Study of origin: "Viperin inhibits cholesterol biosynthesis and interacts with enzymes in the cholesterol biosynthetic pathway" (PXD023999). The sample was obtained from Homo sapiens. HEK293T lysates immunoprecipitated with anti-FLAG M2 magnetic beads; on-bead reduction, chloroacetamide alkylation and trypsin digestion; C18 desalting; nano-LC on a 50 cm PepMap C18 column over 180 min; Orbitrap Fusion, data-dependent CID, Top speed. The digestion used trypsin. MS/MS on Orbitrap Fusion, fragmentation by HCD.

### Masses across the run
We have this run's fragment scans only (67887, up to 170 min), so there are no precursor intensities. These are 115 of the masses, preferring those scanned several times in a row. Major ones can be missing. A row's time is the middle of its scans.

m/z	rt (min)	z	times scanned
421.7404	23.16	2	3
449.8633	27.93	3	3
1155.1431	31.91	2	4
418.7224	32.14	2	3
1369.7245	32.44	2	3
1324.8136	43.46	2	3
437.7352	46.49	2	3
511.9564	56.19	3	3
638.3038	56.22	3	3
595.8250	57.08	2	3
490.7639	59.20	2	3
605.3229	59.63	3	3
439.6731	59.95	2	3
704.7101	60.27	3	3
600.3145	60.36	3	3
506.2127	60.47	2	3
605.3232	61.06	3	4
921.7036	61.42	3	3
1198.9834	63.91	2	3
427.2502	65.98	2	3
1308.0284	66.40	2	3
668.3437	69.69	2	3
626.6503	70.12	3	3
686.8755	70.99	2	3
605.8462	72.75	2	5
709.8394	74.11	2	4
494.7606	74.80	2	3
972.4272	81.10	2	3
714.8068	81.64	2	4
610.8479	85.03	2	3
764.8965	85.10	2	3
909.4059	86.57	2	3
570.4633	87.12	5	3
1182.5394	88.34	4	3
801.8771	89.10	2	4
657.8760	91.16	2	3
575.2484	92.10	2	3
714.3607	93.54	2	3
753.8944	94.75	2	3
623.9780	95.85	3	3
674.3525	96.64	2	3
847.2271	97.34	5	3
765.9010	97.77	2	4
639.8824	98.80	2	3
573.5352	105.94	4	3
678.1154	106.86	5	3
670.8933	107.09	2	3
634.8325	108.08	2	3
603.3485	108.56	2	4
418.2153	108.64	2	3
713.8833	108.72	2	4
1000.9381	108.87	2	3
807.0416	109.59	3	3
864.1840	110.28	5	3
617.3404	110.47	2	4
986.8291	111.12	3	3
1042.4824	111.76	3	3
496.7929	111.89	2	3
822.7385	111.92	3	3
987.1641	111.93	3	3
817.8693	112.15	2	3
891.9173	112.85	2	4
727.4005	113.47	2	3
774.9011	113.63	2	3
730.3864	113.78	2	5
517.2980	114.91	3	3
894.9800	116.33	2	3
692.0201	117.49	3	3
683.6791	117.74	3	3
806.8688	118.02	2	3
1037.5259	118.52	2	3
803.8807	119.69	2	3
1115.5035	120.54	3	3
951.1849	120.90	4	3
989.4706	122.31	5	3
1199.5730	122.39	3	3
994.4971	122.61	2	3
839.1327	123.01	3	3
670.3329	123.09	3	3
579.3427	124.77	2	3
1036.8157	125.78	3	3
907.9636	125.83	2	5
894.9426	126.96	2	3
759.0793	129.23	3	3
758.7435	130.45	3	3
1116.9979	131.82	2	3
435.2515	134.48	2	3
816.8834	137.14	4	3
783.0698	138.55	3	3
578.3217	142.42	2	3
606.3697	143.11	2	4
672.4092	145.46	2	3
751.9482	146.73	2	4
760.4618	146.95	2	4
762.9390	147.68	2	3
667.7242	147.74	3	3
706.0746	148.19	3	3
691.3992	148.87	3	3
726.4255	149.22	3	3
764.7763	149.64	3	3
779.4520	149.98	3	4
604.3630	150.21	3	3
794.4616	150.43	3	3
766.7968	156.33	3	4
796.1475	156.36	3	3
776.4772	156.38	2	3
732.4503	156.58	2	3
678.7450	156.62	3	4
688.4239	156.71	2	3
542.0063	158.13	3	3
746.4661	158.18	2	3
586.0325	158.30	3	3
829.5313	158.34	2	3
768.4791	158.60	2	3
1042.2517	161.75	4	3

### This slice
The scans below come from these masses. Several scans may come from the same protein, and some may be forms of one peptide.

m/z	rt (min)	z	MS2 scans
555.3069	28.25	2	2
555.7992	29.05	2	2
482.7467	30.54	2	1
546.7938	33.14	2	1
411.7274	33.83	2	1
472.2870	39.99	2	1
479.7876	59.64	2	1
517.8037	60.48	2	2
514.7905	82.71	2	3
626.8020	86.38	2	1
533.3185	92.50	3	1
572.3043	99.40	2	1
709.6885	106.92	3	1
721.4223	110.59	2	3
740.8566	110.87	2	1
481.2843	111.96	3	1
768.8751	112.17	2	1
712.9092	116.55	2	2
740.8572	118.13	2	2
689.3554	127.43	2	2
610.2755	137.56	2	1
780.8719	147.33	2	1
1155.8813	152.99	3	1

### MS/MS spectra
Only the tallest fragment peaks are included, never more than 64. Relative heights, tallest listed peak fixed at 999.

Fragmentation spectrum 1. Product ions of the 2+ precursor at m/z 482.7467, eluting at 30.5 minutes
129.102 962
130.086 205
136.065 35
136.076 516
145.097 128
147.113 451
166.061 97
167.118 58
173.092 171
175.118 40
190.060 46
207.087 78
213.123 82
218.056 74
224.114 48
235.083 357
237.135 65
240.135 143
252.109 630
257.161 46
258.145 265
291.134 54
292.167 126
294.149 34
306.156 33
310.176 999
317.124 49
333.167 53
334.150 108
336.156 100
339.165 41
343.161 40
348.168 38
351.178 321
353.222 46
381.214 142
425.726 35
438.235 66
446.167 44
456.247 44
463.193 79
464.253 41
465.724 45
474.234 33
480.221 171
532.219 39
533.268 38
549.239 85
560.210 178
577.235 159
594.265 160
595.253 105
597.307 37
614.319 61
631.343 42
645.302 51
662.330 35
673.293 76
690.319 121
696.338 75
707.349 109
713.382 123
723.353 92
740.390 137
What it could be: unknown

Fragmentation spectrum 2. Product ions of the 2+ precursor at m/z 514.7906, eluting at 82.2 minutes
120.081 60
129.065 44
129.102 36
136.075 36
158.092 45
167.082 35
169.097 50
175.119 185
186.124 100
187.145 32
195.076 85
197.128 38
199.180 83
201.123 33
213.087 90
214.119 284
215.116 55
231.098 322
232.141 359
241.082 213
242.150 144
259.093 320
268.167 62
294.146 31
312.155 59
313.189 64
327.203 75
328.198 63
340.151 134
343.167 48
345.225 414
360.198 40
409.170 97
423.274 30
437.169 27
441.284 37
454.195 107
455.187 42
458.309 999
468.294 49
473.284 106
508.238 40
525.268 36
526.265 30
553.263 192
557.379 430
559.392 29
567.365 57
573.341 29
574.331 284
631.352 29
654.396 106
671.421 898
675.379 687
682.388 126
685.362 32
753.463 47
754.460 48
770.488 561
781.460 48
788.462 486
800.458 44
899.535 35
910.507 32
What it could be: {"EEVNVLIGR": "99%"}
Protein: S-adenosylmethionine-dependent nucleotide dehydratase RSAD2 (RSAD2, Q8WXG1)
What each peak is: 158.092 = y(1)-17, 175.119 = y(1), 186.124 = int. VN-28, 214.119 = int. VN, 215.116 = y(2)-17, 231.098 = a(2), 232.141 = y(2), 241.082 = b(2)-18, 259.093 = b(2), 313.189 = int. VNV, 327.203 = int. NVL, 328.198 = y(3)-17, 340.151 = b(3)-18, 345.225 = y(3), 441.284 = y(4)-17, 454.195 = b(4)-18, 458.309 = y(4), 553.263 = b(5)-18, 557.379 = y(5), 654.396 = y(6)-17, 671.421 = y(6), 753.463 = y(7)-17, 770.488 = y(7), 899.535 = y(8)

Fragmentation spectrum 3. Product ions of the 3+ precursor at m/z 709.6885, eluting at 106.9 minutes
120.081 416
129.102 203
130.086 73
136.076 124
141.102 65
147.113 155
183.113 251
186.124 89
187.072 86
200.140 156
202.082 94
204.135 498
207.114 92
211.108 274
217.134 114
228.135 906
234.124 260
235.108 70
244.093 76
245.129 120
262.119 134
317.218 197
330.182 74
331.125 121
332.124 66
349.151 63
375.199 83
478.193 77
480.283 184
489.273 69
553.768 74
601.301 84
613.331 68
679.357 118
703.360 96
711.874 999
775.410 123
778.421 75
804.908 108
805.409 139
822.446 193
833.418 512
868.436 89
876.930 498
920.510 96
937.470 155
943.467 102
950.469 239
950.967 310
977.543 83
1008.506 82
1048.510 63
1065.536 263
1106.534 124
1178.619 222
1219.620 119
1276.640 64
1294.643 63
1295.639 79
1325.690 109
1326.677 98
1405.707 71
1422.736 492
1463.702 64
What it could be: {"INFSGGEPFLQDRGEYLGK": "99%"}
Protein: S-adenosylmethionine-dependent nucleotide dehydratase RSAD2 (RSAD2, Q8WXG1)
What each peak is: 120.081 = imm(F), 129.102 = y(1)-18, 130.086 = y(1)-17, 136.076 = imm(Y), 147.113 = y(1), 186.124 = y(2)-18, 187.072 = int. GE, 200.140 = a(2), 202.082 = int. SGG, 204.135 = y(2), 207.114 = int. FS-28, 211.108 = b(2)-17, 217.134 = int. PF-28, 228.135 = b(2), 234.124 = int. NF-28, 235.108 = int. FS, 244.093 = int. QD, 245.129 = int. PF, 262.119 = int. NF, 317.218 = y(3), 331.125 = int. SGGE, 349.151 = int. NFS, 375.199 = b(3), 480.283 = y(4), 601.301 = int. PFLQD, 703.360 = y(12)-17^2, 711.874 = y(12)^2, 804.908 = y(14)^2, 805.409 = y(14)^2 M+1, 822.446 = y(7), 833.418 = y(15)^2, 876.930 = y(16)^2, 937.470 = y(8), 950.469 = y(17)^2, 950.967 = y(17)^2 M+1, 1048.510 = y(9)-17, 1065.536 = y(9), 1178.619 = y(10), 1325.690 = y(11), 1405.707 = y(12)-17, 1422.736 = y(12)

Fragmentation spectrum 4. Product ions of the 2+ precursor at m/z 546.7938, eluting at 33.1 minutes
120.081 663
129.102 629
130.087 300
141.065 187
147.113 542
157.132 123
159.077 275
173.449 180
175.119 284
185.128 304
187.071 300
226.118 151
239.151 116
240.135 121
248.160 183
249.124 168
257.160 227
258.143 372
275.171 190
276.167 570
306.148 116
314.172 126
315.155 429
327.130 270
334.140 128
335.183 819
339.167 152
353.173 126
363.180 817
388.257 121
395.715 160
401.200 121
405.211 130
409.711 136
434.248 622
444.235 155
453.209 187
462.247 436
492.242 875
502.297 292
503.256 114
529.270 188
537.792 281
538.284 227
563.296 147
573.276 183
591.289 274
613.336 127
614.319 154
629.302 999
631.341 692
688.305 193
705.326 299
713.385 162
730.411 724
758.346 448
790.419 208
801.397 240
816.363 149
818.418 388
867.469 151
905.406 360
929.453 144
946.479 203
What it could be: {"KN(-nh3)HVENLQK": "75%"}
Protein: S-adenosylmethionine-dependent nucleotide dehydratase RSAD2 (RSAD2, Q8WXG1), if the peptide is right
What each peak is: 129.102 = y(1)-18, 130.087 = y(1)-17, 147.113 = y(1), 226.118 = b(2), 257.160 = y(2)-18, 258.143 = y(2)-17, 275.171 = y(2), 335.183 = a(3), 353.173 = b(6)^2, 363.180 = b(3), 388.257 = y(3), 401.200 = b(7)-17^2, 409.711 = b(7)^2, 434.248 = a(4), 444.235 = b(4)-18, 462.247 = b(4), 502.297 = y(4), 537.792 = parent-18^2, 538.284 = parent-17^2, 563.296 = a(5), 573.276 = b(5)-18, 591.289 = b(5), 613.336 = y(5)-18, 614.319 = y(5)-17, 631.341 = y(5), 688.305 = b(6)-17, 705.326 = b(6), 713.385 = y(6)-17, 730.411 = y(6), 790.419 = a(7), 801.397 = b(7)-17, 818.418 = b(7), 867.469 = y(7), 929.453 = b(8)-17, 946.479 = b(8)

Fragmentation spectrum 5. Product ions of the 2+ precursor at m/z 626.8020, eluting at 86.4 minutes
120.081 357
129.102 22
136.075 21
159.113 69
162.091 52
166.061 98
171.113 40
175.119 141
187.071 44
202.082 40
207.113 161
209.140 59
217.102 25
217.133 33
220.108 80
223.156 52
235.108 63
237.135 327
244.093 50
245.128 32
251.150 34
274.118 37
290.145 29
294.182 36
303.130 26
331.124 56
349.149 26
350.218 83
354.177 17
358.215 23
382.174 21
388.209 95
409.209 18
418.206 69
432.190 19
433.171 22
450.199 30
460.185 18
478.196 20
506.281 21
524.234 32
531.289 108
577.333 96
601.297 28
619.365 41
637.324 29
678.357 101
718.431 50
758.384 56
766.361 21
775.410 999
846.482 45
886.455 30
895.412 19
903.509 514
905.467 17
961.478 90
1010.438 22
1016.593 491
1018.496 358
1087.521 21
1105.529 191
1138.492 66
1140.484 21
What it could be: {"FSGGEPFLQDR": "99%"}
Protein: S-adenosylmethionine-dependent nucleotide dehydratase RSAD2 (RSAD2, Q8WXG1)
What each peak is: 120.081 = imm(F), 175.119 = y(1), 187.071 = int. GE, 202.082 = int. SGG, 207.113 = a(2), 217.133 = int. PF-28, 235.108 = b(2), 244.093 = int. QD, 245.128 = int. PF, 274.118 = b(3)-18, 290.145 = y(2), 331.124 = int. SGGE, 349.149 = b(4), 358.215 = int. PFL, 388.209 = y(6)^2, 418.206 = y(3), 450.199 = a(5), 460.185 = b(5)-18, 478.196 = b(5), 531.289 = y(4), 601.297 = int. PFLQD, 678.357 = y(5), 758.384 = y(6)-17, 775.410 = y(6), 961.478 = y(8), 1018.496 = y(9), 1087.521 = y(10)-18, 1105.529 = y(10)

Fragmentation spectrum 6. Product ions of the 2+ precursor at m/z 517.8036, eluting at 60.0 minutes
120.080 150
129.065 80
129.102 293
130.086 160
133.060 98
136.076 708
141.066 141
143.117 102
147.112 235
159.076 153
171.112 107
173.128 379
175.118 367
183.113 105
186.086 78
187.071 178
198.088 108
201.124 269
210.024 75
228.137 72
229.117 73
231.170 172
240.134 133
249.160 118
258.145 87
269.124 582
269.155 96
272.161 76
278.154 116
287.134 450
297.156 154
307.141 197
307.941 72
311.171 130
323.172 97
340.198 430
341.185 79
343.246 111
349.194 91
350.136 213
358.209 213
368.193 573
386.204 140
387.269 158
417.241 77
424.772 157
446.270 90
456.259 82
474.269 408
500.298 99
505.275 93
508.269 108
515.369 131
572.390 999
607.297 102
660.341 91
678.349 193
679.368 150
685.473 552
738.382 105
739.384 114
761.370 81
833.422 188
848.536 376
What it could be: {"GEYLGKLVR": "99%"}
Protein: S-adenosylmethionine-dependent nucleotide dehydratase RSAD2 (RSAD2, Q8WXG1)
What each peak is: 136.076 = imm(Y), 159.076 = a(2), 175.118 = y(1), 187.071 = b(2), 343.246 = y(6)^2, 350.136 = b(3), 387.269 = y(3), 424.772 = y(7)^2, 515.369 = y(4), 572.390 = y(5), 685.473 = y(6), 848.536 = y(7)

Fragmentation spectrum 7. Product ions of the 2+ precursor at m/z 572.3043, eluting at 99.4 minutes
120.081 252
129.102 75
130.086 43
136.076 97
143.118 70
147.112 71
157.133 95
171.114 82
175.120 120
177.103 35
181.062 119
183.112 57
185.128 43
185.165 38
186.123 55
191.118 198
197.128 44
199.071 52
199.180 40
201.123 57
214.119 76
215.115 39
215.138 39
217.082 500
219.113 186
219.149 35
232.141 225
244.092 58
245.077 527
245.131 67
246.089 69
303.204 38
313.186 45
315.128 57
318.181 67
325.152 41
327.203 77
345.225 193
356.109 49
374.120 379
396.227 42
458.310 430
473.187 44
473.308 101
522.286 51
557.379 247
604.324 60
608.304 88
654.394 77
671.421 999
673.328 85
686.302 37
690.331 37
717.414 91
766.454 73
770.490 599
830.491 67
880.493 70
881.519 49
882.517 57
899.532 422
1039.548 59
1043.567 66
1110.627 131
Against scan 2, this peptide measures about 115.03 Da heavier. The peaks in common include that scan's y(1), y(2), y(3), y(4), y(5), y(6), y(7) and y(8). Shifted by that mass: scan 2's b(2) to 374.120 (b(3) here).
What it could be: {"DEEVNVLIGR": "99%"}
Protein: S-adenosylmethionine-dependent nucleotide dehydratase RSAD2 (RSAD2, Q8WXG1)
What each peak is: 143.118 = int. IG-28, 171.114 = int. IG, 175.120 = y(1), 186.123 = int. VN-28, 214.119 = int. VN, 215.115 = y(2)-17, 217.082 = a(2), 232.141 = y(2), 245.077 = b(2), 313.186 = int. VNV, 327.203 = int. NVL, 345.225 = y(3), 356.109 = b(3)-18, 374.120 = b(3), 458.310 = y(4), 473.187 = b(4), 557.379 = y(5), 654.394 = y(6)-17, 671.421 = y(6), 686.302 = b(6), 770.490 = y(7), 881.519 = y(8)-18, 899.532 = y(8)

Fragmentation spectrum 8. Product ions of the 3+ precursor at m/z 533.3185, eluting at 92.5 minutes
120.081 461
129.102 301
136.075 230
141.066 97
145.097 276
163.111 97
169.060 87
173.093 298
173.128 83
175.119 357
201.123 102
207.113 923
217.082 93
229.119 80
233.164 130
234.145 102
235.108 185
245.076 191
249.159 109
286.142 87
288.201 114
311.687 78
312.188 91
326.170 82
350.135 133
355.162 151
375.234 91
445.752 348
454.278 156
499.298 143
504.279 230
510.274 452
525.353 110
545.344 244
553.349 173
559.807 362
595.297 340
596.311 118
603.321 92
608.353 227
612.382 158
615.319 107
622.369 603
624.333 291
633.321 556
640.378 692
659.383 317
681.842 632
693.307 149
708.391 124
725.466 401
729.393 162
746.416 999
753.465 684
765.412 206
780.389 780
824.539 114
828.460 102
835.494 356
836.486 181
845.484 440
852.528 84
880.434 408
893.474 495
What it could be: {"RLPSVSIVSNGSLIR": "99%"}
Protein: S-adenosylmethionine-dependent nucleotide dehydratase RSAD2 (RSAD2, Q8WXG1)
What each peak is: 175.119 = y(1), 288.201 = y(2), 311.687 = b(6)-18^2, 454.278 = b(4), 525.353 = a(5), 545.344 = y(5), 553.349 = b(5), 612.382 = a(6), 622.369 = b(6)-18, 640.378 = b(6), 659.383 = y(6), 725.466 = a(7), 729.393 = y(7)-17, 746.416 = y(7), 753.465 = b(7), 824.539 = a(8), 828.460 = y(8)-17, 835.494 = b(8)-17, 845.484 = y(8), 852.528 = b(8)

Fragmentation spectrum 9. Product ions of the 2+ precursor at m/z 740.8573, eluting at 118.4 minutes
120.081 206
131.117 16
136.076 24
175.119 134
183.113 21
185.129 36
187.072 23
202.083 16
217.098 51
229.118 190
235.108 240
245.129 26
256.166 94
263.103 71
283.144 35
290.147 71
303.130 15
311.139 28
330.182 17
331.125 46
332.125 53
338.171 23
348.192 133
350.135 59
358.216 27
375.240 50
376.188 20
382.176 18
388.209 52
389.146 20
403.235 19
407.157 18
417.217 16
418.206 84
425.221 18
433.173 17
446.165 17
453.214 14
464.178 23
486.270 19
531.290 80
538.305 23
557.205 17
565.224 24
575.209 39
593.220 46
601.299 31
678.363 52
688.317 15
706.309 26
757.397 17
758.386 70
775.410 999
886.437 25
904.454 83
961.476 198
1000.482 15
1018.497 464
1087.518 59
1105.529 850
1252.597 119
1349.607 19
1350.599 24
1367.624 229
Against scan 5, the neutral mass is about 228.11 Da heavier. The peaks in common include that scan's y(3), y(4), y(5), y(6), y(6)^2, y(8), y(9) and y(10). Shifted by that mass: that scan's b(5) to 706.309 (b(7) here).
What it could be: {"IN(deam)FSGGEPFLQDR": "99%"}
Protein: S-adenosylmethionine-dependent nucleotide dehydratase RSAD2 (RSAD2, Q8WXG1)
What each peak is: 120.081 = imm(F), 175.119 = y(1), 187.072 = int. GE, 202.083 = int. SGG, 217.098 = int. FS-18, 229.118 = b(2), 235.108 = int. FS, 245.129 = int. PF, 263.103 = int. N(deam)F, 290.147 = y(2), 331.125 = int. SGGE, 332.125 = int. N(deam)FS-18, 348.192 = a(3), 350.135 = int. N(deam)FS, 358.216 = int. PFL, 376.188 = b(3), 388.209 = y(6)^2, 407.157 = int. N(deam)FSG, 418.206 = y(3), 486.270 = int. PFLQ, 531.290 = y(4), 601.299 = int. PFLQD, 678.363 = y(5), 706.309 = b(7), 757.397 = y(6)-18, 758.386 = y(6)-17, 775.410 = y(6), 886.437 = y(7)-18, 904.454 = y(7), 961.476 = y(8), 1000.482 = y(9)-18, 1018.497 = y(9), 1087.518 = y(10)-18, 1105.529 = y(10), 1252.597 = y(11), 1349.607 = y(12)-18, 1350.599 = y(12)-17, 1367.624 = y(12)

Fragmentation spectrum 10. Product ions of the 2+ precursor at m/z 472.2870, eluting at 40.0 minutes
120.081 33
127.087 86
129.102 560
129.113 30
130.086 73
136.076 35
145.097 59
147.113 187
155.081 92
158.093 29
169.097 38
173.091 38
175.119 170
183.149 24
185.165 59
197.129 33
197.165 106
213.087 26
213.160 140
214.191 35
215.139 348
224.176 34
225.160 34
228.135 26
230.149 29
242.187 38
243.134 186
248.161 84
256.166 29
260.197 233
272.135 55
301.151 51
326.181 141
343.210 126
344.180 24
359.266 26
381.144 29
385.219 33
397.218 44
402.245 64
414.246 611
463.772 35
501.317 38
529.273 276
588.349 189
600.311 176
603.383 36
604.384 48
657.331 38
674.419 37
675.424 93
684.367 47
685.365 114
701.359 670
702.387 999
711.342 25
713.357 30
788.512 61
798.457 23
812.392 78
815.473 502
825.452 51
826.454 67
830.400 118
What it could be: {"KINSVINR": "99%"}
Protein: S-adenosylmethionine-dependent nucleotide dehydratase RSAD2 (RSAD2, Q8WXG1)
What each peak is: 129.113 = imm(R), 158.093 = y(1)-17, 175.119 = y(1), 214.191 = a(2), 224.176 = b(2)-18, 225.160 = b(2)-17, 242.187 = b(2), 272.135 = y(2)-17, 301.151 = int. NSV, 385.219 = y(3)-17, 402.245 = y(3), 463.772 = parent-17^2, 501.317 = y(4), 588.349 = y(5), 684.367 = y(6)-18, 685.365 = y(6)-17, 702.387 = y(6), 798.457 = y(7)-17, 815.473 = y(7)

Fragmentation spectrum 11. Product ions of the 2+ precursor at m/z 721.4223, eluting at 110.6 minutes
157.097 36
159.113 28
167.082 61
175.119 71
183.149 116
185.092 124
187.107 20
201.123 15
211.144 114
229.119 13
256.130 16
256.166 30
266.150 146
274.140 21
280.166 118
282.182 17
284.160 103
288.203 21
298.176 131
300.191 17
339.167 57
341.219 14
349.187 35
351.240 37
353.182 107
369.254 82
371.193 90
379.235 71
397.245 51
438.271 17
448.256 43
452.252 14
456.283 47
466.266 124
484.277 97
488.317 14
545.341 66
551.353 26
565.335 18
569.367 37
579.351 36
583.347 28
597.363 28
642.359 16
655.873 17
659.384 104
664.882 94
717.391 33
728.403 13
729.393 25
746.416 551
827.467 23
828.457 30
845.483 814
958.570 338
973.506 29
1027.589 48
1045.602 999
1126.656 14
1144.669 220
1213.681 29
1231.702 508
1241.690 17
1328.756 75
Against scan 8, the neutral mass is about 156.10 Da lighter. The peaks in common include that scan's y(1), y(2), y(5), y(6), y(7) and y(8). Moved by the same mass: that scan's b(4) to 298.176 (b(3) here), b(5) to 397.245 (b(4) here), b(6) to 484.277 (b(5) here), b(7) to 597.363 (b(6) here).
What it could be: {"LPSVSIVSNGSLIR": "99%"}
Protein: S-adenosylmethionine-dependent nucleotide dehydratase RSAD2 (RSAD2, Q8WXG1)
What each peak is: 157.097 = int. PS-28, 159.113 = int. SV-28, 167.082 = int. PS-18, 175.119 = y(1), 183.149 = a(2), 185.092 = int. PS, 187.107 = int. SV, 201.123 = int. SI, 211.144 = b(2), 256.130 = int. SVS-18, 266.150 = int. PSV-18, 274.140 = int. SVS, 280.166 = b(3)-18, 282.182 = int. VSI-18, 284.160 = int. PSV, 288.203 = y(2), 298.176 = b(3), 300.191 = int. VSI, 371.193 = int. PSVS, 379.235 = b(4)-18, 397.245 = b(4), 456.283 = a(5), 466.266 = b(5)-18, 484.277 = b(5), 488.317 = y(4), 545.341 = y(5), 569.367 = a(6), 579.351 = b(6)-18, 583.347 = int. PSVSIV, 597.363 = b(6), 642.359 = y(6)-17, 655.873 = y(13)-18^2, 659.384 = y(6), 664.882 = y(13)^2, 728.403 = y(7)-18, 729.393 = y(7)-17, 746.416 = y(7), 827.467 = y(8)-18, 828.457 = y(8)-17, 845.483 = y(8), 958.570 = y(9), 1027.589 = y(10)-18, 1045.602 = y(10), 1126.656 = y(11)-18, 1144.669 = y(11), 1213.681 = y(12)-18, 1231.702 = y(12), 1328.756 = y(13)

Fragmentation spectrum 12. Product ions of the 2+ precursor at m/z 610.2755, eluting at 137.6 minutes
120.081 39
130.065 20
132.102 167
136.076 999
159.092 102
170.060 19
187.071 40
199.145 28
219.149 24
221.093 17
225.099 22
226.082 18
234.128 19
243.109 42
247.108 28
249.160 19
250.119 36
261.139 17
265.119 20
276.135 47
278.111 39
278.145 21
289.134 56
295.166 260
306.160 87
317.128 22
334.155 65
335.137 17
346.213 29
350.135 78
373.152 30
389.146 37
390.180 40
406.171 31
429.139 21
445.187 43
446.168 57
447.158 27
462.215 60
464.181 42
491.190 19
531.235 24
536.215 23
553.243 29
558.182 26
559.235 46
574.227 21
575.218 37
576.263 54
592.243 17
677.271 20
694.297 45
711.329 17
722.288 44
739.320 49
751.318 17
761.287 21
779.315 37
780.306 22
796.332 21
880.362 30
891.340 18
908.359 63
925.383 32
What it could be: {"WFQNYGEYL": "99%"}
Protein: S-adenosylmethionine-dependent nucleotide dehydratase RSAD2 (RSAD2, Q8WXG1)
What each peak is: 120.081 = imm(F), 132.102 = y(1), 136.076 = imm(Y), 159.092 = imm(W), 187.071 = int. GE, 221.093 = int. YG, 243.109 = int. QN, 276.135 = int. FQ, 295.166 = y(2), 306.160 = a(2), 334.155 = b(2), 335.137 = int. NYG, 350.135 = int. YGE, 390.180 = int. FQN, 406.171 = int. QNY, 445.187 = b(3)-17, 462.215 = b(3), 464.181 = int. NYGE, 553.243 = int. FQNY, 559.235 = b(4)-17, 576.263 = b(4), 711.329 = a(5), 722.288 = b(5)-17, 739.320 = b(5), 779.315 = b(6)-17, 908.359 = b(7)-17, 925.383 = b(7)

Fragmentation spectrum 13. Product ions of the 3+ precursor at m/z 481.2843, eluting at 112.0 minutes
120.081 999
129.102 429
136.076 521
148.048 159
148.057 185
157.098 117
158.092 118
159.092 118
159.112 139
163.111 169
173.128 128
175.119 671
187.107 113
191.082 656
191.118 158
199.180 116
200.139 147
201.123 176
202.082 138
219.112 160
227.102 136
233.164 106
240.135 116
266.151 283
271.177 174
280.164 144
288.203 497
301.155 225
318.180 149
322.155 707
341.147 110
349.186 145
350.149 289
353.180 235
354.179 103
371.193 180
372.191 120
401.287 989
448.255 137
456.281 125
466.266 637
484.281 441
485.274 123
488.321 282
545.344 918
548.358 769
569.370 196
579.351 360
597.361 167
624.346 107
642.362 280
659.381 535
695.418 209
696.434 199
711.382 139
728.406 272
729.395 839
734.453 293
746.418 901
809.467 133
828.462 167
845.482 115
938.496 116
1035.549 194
The same neutral mass as scan 11, in a different charge state. Shared peaks include scan 11's b(6), y(1), y(2), y(4), y(5), y(6), y(7) and y(8).
What it could be: {"LPSVSIVSNGSLIR": "99%"}
Protein: S-adenosylmethionine-dependent nucleotide dehydratase RSAD2 (RSAD2, Q8WXG1)
What each peak is: 158.092 = y(1)-17, 159.112 = int. SV-28, 173.128 = int. SI-28, 175.119 = y(1), 187.107 = int. SV, 201.123 = int. SI, 202.082 = int. SN, 271.177 = y(2)-17, 280.164 = b(3)-18, 288.203 = y(2), 371.193 = int. PSVS, 372.191 = int. NGSL, 401.287 = y(3), 456.281 = a(5), 466.266 = b(5)-18, 484.281 = b(5), 488.321 = y(4), 545.344 = y(5), 569.370 = a(6), 579.351 = b(6)-18, 597.361 = b(6), 642.362 = y(6)-17, 659.381 = y(6), 696.434 = b(7), 728.406 = y(7)-18, 729.395 = y(7)-17, 746.418 = y(7), 828.462 = y(8)-17, 845.482 = y(8)

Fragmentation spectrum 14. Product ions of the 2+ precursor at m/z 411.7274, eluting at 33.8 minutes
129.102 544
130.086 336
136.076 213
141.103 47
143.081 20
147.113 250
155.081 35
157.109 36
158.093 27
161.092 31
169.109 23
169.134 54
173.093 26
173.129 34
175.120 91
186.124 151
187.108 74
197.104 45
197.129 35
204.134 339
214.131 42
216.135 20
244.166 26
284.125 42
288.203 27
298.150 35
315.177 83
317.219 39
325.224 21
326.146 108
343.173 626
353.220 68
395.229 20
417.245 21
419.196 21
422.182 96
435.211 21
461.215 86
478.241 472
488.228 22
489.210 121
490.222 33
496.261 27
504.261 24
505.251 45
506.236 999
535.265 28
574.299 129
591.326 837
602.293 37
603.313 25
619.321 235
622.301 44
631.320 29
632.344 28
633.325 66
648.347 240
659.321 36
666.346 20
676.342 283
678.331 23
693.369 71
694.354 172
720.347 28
Against scan 3, the neutral mass is about 1304.60 Da lighter. Shared peaks include that scan's y(1), y(2) and y(3).
What it could be: {"RGEYLGK": "99%"}
Protein: S-adenosylmethionine-dependent nucleotide dehydratase RSAD2 (RSAD2, Q8WXG1)
What each peak is: 129.102 = y(1)-18, 130.086 = y(1)-17, 136.076 = imm(Y), 147.113 = y(1), 186.124 = y(2)-18, 187.108 = y(2)-17, 197.104 = b(2)-17, 204.134 = y(2), 214.131 = b(2), 315.177 = a(3), 317.219 = y(3), 326.146 = b(3)-17, 343.173 = b(3), 478.241 = a(4), 488.228 = b(4)-18, 489.210 = b(4)-17, 506.236 = b(4), 591.326 = a(5), 602.293 = b(5)-17, 619.321 = b(5), 648.347 = a(6), 659.321 = b(6)-17, 666.346 = y(6), 676.342 = b(6)

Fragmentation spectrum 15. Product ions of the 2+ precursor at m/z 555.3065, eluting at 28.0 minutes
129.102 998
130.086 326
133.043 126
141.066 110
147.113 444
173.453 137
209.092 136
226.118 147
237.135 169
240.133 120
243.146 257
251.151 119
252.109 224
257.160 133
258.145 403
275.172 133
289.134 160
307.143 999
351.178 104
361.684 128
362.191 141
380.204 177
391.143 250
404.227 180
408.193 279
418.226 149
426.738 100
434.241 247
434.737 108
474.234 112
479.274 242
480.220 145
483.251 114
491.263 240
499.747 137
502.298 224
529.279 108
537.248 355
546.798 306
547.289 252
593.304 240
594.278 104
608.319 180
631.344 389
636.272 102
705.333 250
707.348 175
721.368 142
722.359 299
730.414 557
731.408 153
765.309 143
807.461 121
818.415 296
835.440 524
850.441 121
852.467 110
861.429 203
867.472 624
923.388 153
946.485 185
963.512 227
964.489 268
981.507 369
What it could be: {"KNHVENLQK": "99%"}
Protein: S-adenosylmethionine-dependent nucleotide dehydratase RSAD2 (RSAD2, Q8WXG1)
What each peak is: 129.102 = y(1)-18, 130.086 = y(1)-17, 147.113 = y(1), 226.118 = b(2)-17, 237.135 = int. HV, 243.146 = b(2), 252.109 = int. NH, 257.160 = y(2)-18, 258.145 = y(2)-17, 275.172 = y(2), 351.178 = int. NHV, 361.684 = b(6)^2, 362.191 = b(3)-18, 380.204 = b(3), 418.226 = b(7)^2, 434.241 = y(7)^2, 479.274 = b(4), 480.220 = int. NHVE, 491.263 = y(8)^2, 502.298 = y(4), 546.798 = parent-17^2, 608.319 = b(5), 631.344 = y(5), 705.333 = b(6)-17, 722.359 = b(6), 730.414 = y(6), 818.415 = b(7)-17, 835.440 = b(7), 850.441 = y(7)-17, 867.472 = y(7), 946.485 = b(8)-17, 963.512 = b(8), 964.489 = y(8)-17, 981.507 = y(8)

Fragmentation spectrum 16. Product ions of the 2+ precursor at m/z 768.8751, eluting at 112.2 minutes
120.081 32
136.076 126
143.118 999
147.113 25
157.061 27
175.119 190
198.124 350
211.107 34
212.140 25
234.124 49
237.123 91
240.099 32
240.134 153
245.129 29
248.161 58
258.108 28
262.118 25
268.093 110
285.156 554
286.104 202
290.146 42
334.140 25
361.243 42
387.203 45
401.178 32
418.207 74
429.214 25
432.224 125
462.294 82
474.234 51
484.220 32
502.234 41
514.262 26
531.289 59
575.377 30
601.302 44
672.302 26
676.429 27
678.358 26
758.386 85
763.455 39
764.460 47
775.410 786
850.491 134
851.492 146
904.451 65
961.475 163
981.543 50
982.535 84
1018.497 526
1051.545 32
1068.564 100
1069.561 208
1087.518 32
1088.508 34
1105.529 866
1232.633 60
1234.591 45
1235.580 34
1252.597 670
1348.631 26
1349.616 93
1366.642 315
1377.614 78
Against scan 9, the neutral mass is about 56.04 Da heavier. The peaks in common include scan 9's y(4), y(5), y(6), y(7), y(8), y(9), y(10) and y(11). Moved by the same mass: scan 9's b(2) to 285.156, b(3) to 432.224.
What it could be: {"(cam)-INFSGGEPFLQDR": "80%"}
Protein: S-adenosylmethionine-dependent nucleotide dehydratase RSAD2 (RSAD2, Q8WXG1), if the peptide is right
What each peak is: 120.081 = imm(F), 143.118 = a(1), 175.119 = y(1), 234.124 = int. NF-28, 245.129 = int. PF, 262.118 = int. NF, 285.156 = b(2), 290.146 = y(2), 401.178 = y(3)-17, 418.207 = y(3), 432.224 = b(3), 502.234 = b(4)-17, 514.262 = y(4)-17, 531.289 = y(4), 601.302 = int. PFLQD, 678.358 = y(5), 758.386 = y(6)-17, 775.410 = y(6), 904.451 = y(7), 961.475 = y(8), 1018.497 = y(9), 1087.518 = y(10)-18, 1088.508 = y(10)-17, 1105.529 = y(10), 1234.591 = y(11)-18, 1235.580 = y(11)-17, 1252.597 = y(11), 1348.631 = y(12)-18, 1349.616 = y(12)-17, 1366.642 = y(12)

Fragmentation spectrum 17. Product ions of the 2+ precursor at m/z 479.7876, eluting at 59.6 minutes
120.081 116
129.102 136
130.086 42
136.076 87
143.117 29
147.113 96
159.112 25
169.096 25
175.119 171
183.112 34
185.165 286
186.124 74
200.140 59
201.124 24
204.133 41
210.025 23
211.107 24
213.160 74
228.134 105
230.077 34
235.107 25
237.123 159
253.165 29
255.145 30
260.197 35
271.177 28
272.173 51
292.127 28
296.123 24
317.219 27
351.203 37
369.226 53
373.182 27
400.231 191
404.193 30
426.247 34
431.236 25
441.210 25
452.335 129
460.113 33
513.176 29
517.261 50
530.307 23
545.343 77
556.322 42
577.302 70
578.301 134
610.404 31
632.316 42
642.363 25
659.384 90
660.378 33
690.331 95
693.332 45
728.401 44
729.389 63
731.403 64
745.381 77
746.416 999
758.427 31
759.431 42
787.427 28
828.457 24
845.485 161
Relative to scan 11, the neutral mass is about 483.27 Da lighter. Shared peaks include scan 11's y(1), y(5), y(6), y(7) and y(8).
What it could be: {"IVSNGSLIR": "99%"}
Protein: S-adenosylmethionine-dependent nucleotide dehydratase RSAD2 (RSAD2, Q8WXG1)
What each peak is: 175.119 = y(1), 183.112 = int. SL-18, 185.165 = a(2), 201.124 = int. SL, 213.160 = b(2), 271.177 = y(2)-17, 545.343 = y(5), 642.363 = y(6)-17, 659.384 = y(6), 728.401 = y(7)-18, 729.389 = y(7)-17, 746.416 = y(7), 828.457 = y(8)-17, 845.485 = y(8)

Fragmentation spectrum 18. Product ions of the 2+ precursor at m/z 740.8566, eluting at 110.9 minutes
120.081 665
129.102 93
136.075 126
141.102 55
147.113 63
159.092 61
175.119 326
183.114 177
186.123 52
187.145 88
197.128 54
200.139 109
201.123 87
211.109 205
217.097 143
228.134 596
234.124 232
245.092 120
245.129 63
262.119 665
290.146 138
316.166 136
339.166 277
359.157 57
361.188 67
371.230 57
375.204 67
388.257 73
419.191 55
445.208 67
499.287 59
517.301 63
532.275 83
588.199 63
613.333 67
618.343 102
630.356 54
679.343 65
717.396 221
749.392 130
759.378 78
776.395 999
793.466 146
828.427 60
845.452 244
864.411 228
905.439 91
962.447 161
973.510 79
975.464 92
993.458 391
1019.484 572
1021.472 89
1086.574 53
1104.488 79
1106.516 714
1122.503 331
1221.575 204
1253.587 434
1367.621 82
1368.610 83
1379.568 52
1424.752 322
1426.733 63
The same precursor as scan 9, but 8 min earlier. A modification may sit on another residue here, which would move the fragments between the two sites. The peaks in common include that scan's y(1), y(2) and y(12).
What it could be: {"INFSGGEPFLQ(deam)DR": "99%"}
Protein: S-adenosylmethionine-dependent nucleotide dehydratase RSAD2 (RSAD2, Q8WXG1)
What each peak is: 120.081 = imm(F), 175.119 = y(1), 200.139 = a(2), 211.109 = b(2)-17, 228.134 = b(2), 234.124 = int. NF-28, 245.129 = int. PF, 262.119 = int. NF, 290.146 = y(2), 375.204 = b(3), 419.191 = y(3), 445.208 = b(4)-17, 532.275 = y(4), 679.343 = y(5), 759.378 = y(6)-17, 776.395 = y(6), 905.439 = y(7), 1019.484 = y(9), 1106.516 = y(10), 1253.587 = y(11), 1367.621 = y(12)

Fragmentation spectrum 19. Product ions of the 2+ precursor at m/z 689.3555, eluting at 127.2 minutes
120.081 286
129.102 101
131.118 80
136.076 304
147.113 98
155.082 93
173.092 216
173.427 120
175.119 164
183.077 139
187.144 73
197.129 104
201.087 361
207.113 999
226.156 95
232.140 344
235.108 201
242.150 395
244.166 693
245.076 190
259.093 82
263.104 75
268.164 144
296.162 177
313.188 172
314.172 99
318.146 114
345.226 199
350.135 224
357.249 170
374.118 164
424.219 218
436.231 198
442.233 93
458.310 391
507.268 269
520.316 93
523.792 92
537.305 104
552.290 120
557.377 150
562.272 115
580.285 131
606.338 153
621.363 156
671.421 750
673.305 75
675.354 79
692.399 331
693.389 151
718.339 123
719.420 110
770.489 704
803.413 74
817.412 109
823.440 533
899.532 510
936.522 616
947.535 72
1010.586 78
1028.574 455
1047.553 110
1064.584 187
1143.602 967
Relative to scan 7, the neutral mass is about 234.10 Da heavier. The peaks in common include that scan's y(1), y(2), y(3), y(4), y(5), y(6), y(7) and y(8).
What it could be: {"SFDEEVNVLIGR": "99%"}
Protein: S-adenosylmethionine-dependent nucleotide dehydratase RSAD2 (RSAD2, Q8WXG1)
What each peak is: 120.081 = imm(F), 175.119 = y(1), 207.113 = a(2), 232.140 = y(2), 235.108 = b(2), 245.076 = int. DE, 259.093 = int. EE, 263.104 = int. FD, 313.188 = int. VNV, 345.226 = y(3), 350.135 = b(3), 374.118 = int. DEE, 442.233 = int. EVNV, 458.310 = y(4), 557.377 = y(5), 671.421 = y(6), 770.489 = y(7), 899.532 = y(8), 1028.574 = y(9), 1143.602 = y(10)

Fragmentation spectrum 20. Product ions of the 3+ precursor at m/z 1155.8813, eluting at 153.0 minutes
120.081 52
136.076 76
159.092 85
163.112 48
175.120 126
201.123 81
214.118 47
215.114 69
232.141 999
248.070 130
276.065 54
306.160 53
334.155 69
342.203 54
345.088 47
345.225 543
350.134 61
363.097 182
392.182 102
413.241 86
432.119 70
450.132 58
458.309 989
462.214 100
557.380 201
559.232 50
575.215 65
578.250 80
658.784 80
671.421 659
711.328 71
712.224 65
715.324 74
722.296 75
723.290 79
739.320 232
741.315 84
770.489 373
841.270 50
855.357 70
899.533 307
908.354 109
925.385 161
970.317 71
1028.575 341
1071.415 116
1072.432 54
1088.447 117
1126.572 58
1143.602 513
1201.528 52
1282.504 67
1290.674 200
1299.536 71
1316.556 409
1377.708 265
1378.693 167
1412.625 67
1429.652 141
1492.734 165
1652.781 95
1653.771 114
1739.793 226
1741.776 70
Against scan 19, the neutral mass is about 2087.93 Da heavier. Recurring here: scan 19's y(3), y(4), y(5), y(6), y(7), y(8), y(9) and y(10).
What it could be: {"WFQNYGEYLDILAISC(cam)DSFDEEVNVLIGR": "99%"}
Protein: S-adenosylmethionine-dependent nucleotide dehydratase RSAD2 (RSAD2, Q8WXG1)
What each peak is: 120.081 = imm(F), 136.076 = imm(Y), 159.092 = imm(W), 175.120 = y(1), 201.123 = int. IS, 214.118 = int. VN, 215.114 = y(2)-17, 232.141 = y(2), 248.070 = int. SC(cam), 276.065 = int. C(cam)D, 306.160 = a(2), 334.155 = b(2), 342.203 = int. LDI, 345.088 = int. SC(cam)D-18, 345.225 = y(3), 350.134 = int. YGE, 363.097 = int. SC(cam)D, 392.182 = int. YLD, 413.241 = int. DILA, 450.132 = int. SC(cam)DS, 458.309 = y(4), 462.214 = b(3), 557.380 = y(5), 559.232 = b(4)-17, 671.421 = y(6), 711.328 = a(5), 722.296 = b(5)-17, 739.320 = b(5), 770.489 = y(7), 899.533 = y(8), 908.354 = b(7)-17, 925.385 = b(7), 1028.575 = y(9), 1071.415 = b(8)-17, 1088.447 = b(8), 1126.572 = y(10)-17, 1143.602 = y(10), 1201.528 = b(9), 1290.674 = y(11), 1299.536 = b(10)-17, 1316.556 = b(10), 1377.708 = y(12), 1412.625 = b(11)-17, 1429.652 = b(11), 1492.734 = y(13), 1739.793 = y(15)

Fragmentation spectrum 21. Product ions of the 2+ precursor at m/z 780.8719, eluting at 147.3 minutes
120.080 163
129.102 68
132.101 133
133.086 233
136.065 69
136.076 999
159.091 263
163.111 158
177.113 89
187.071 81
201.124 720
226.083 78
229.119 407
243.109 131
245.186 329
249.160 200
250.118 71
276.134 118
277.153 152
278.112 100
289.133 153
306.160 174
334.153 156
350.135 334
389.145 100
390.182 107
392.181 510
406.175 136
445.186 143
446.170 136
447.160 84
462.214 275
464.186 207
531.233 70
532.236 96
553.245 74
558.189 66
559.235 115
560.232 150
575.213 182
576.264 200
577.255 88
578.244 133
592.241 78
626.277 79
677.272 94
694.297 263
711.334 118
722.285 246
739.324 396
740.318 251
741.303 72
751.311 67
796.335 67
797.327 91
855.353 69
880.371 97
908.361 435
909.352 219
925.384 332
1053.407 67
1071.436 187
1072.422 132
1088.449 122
Against scan 12, this peptide measures about 341.19 Da heavier. Recurring here: scan 12's b(2), b(3), b(4), b(5), b(7) and y(1).
What it could be: {"WFQNYGEYLDIL": "99%"}
Protein: S-adenosylmethionine-dependent nucleotide dehydratase RSAD2 (RSAD2, Q8WXG1)
What each peak is: 120.080 = imm(F), 132.101 = y(1), 136.076 = imm(Y), 159.091 = imm(W), 187.071 = int. GE, 201.124 = int. LD-28, 229.119 = int. LD, 243.109 = int. QN, 245.186 = y(2), 249.160 = int. YL-28, 250.118 = int. NY-28, 276.134 = int. FQ, 277.153 = int. YL, 278.112 = int. NY, 306.160 = a(2), 334.153 = b(2), 350.135 = int. YGE, 392.181 = int. YLD, 406.175 = int. QNY, 445.186 = b(3)-17, 462.214 = b(3), 553.245 = int. FQNY, 559.235 = b(4)-17, 576.264 = b(4), 722.285 = b(5)-17, 739.324 = b(5), 796.335 = b(6), 908.361 = b(7)-17, 925.384 = b(7), 1071.436 = b(8)-17, 1088.449 = b(8)

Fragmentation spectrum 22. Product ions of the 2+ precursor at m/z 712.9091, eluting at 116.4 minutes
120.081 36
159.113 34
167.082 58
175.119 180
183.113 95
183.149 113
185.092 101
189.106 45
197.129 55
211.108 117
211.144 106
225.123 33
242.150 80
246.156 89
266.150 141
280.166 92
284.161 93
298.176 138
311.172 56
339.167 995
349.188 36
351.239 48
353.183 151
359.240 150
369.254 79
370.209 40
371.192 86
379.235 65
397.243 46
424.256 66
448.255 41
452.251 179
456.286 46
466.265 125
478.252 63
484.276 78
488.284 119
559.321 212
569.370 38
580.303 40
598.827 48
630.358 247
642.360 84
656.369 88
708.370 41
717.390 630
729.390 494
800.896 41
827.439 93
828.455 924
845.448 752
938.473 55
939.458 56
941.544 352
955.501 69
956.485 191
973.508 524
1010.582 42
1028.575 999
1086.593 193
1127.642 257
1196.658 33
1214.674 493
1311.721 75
Compared with scan 11, the neutral mass is about 17.03 Da lighter. Recurring here: that scan's b(2), b(3), b(4), b(5) and y(1). Moved by the same mass: that scan's y(6) to 642.360, y(7) to 729.390, y(8) to 828.455, y(9) to 941.544, y(10) to 1028.575.
What it could be: {"LPSVSIVSN(-nh3)GSLIR": "70%"}
Protein: S-adenosylmethionine-dependent nucleotide dehydratase RSAD2 (RSAD2, Q8WXG1), if the peptide is right
What each peak is: 167.082 = int. PS-18, 175.119 = y(1), 183.149 = a(2), 185.092 = int. PS, 211.144 = b(2), 266.150 = int. PSV-18, 280.166 = b(3)-18, 284.161 = int. PSV, 298.176 = b(3), 371.192 = int. PSVS, 379.235 = b(4)-18, 397.243 = b(4), 466.265 = b(5)-18, 484.276 = b(5), 642.360 = y(6), 656.369 = y(13)^2, 729.390 = y(7), 828.455 = y(8), 941.544 = y(9), 1028.575 = y(10), 1127.642 = y(11), 1196.658 = y(12)-18, 1214.674 = y(12), 1311.721 = y(13)

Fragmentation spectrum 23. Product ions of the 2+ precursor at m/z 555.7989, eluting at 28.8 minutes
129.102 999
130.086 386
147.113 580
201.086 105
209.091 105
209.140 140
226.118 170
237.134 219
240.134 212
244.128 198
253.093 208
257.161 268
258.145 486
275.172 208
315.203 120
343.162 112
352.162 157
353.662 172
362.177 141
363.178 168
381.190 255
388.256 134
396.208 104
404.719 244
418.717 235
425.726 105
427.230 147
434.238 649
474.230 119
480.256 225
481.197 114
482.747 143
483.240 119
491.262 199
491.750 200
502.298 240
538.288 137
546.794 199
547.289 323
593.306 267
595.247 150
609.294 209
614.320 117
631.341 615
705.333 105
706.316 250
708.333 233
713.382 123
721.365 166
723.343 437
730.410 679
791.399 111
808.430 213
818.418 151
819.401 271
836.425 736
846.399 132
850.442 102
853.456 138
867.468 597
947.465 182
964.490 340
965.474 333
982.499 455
Relative to scan 15, the neutral mass is about 0.98 Da heavier. The peaks in common include scan 15's y(1), y(2), y(4), y(5), y(6), y(7) and y(7)^2. Moved by the same mass: that scan's b(2) to 244.128, b(3) to 381.190, b(4) to 480.256, b(5) to 609.294, b(6) to 723.343.
What it could be: {"KN(deam)HVENLQK": "99%"}
Protein: S-adenosylmethionine-dependent nucleotide dehydratase RSAD2 (RSAD2, Q8WXG1)
What each peak is: 129.102 = y(1)-18, 130.086 = y(1)-17, 147.113 = y(1), 209.140 = int. HV-28, 226.118 = b(2)-18, 237.134 = int. HV, 244.128 = b(2), 253.093 = int. N(deam)H, 257.161 = y(2)-18, 258.145 = y(2)-17, 275.172 = y(2), 343.162 = int. VEN, 352.162 = int. N(deam)HV, 353.662 = b(6)-17^2, 362.177 = b(6)^2, 363.178 = b(3)-18, 381.190 = b(3), 388.256 = y(3), 418.717 = b(7)^2, 425.726 = y(7)-17^2, 434.238 = y(7)^2, 474.230 = b(8)-17^2, 480.256 = b(4), 482.747 = b(8)^2, 483.240 = y(8)-17^2, 491.750 = y(8)^2, 502.298 = y(4), 546.794 = parent-18^2, 547.289 = parent-17^2, 609.294 = b(5), 614.320 = y(5)-17, 631.341 = y(5), 705.333 = b(6)-18, 706.316 = b(6)-17, 713.382 = y(6)-17, 723.343 = b(6), 730.410 = y(6), 808.430 = a(7), 818.418 = b(7)-18, 819.401 = b(7)-17, 836.425 = b(7), 850.442 = y(7)-17, 867.468 = y(7), 947.465 = b(8)-17, 964.490 = b(8), 965.474 = y(8)-17, 982.499 = y(8)

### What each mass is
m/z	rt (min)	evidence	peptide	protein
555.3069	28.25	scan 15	KNHVENLQK	RSAD2
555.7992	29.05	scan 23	KN(deam)HVENLQK	RSAD2
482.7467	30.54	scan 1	unlabelled	-
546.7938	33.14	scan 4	KN(-nh3)HVENLQK (uncertain)	RSAD2, if the peptide is right
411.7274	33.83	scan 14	RGEYLGK	RSAD2
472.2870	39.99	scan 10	KINSVINR	RSAD2
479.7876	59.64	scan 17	IVSNGSLIR	RSAD2
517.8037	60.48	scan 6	GEYLGKLVR	RSAD2
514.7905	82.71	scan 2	EEVNVLIGR	RSAD2
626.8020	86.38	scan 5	FSGGEPFLQDR	RSAD2
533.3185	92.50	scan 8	RLPSVSIVSNGSLIR	RSAD2
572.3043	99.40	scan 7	DEEVNVLIGR	RSAD2
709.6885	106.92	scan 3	INFSGGEPFLQDRGEYLGK	RSAD2
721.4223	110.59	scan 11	LPSVSIVSNGSLIR	RSAD2
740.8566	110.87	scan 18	INFSGGEPFLQ(deam)DR	RSAD2
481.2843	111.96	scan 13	LPSVSIVSNGSLIR	RSAD2
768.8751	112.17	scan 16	(cam)-INFSGGEPFLQDR (uncertain)	RSAD2, if the peptide is right
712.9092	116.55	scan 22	LPSVSIVSN(-nh3)GSLIR (uncertain)	RSAD2, if the peptide is right
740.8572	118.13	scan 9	IN(deam)FSGGEPFLQDR	RSAD2
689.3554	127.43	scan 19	SFDEEVNVLIGR	RSAD2
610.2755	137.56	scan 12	WFQNYGEYL	RSAD2
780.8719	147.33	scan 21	WFQNYGEYLDIL	RSAD2
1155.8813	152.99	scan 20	WFQNYGEYLDILAISC(cam)DSFDEEVNVLIGR	RSAD2

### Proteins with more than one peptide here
- Scans 2, 3, 5, 6, 7, 8, 9, 10, 11, 12, 13, 14, 15, 17, 18, 19, 20, 21 and 23: 16 peptides of S-adenosylmethionine-dependent nucleotide dehydratase RSAD2 (RSAD2, Q8WXG1). These scans cover residues 120-141, 148-162, 165-193, 198-206 and 219-226 of its 361 residues. Scans 4, 16 and 22 may belong here too.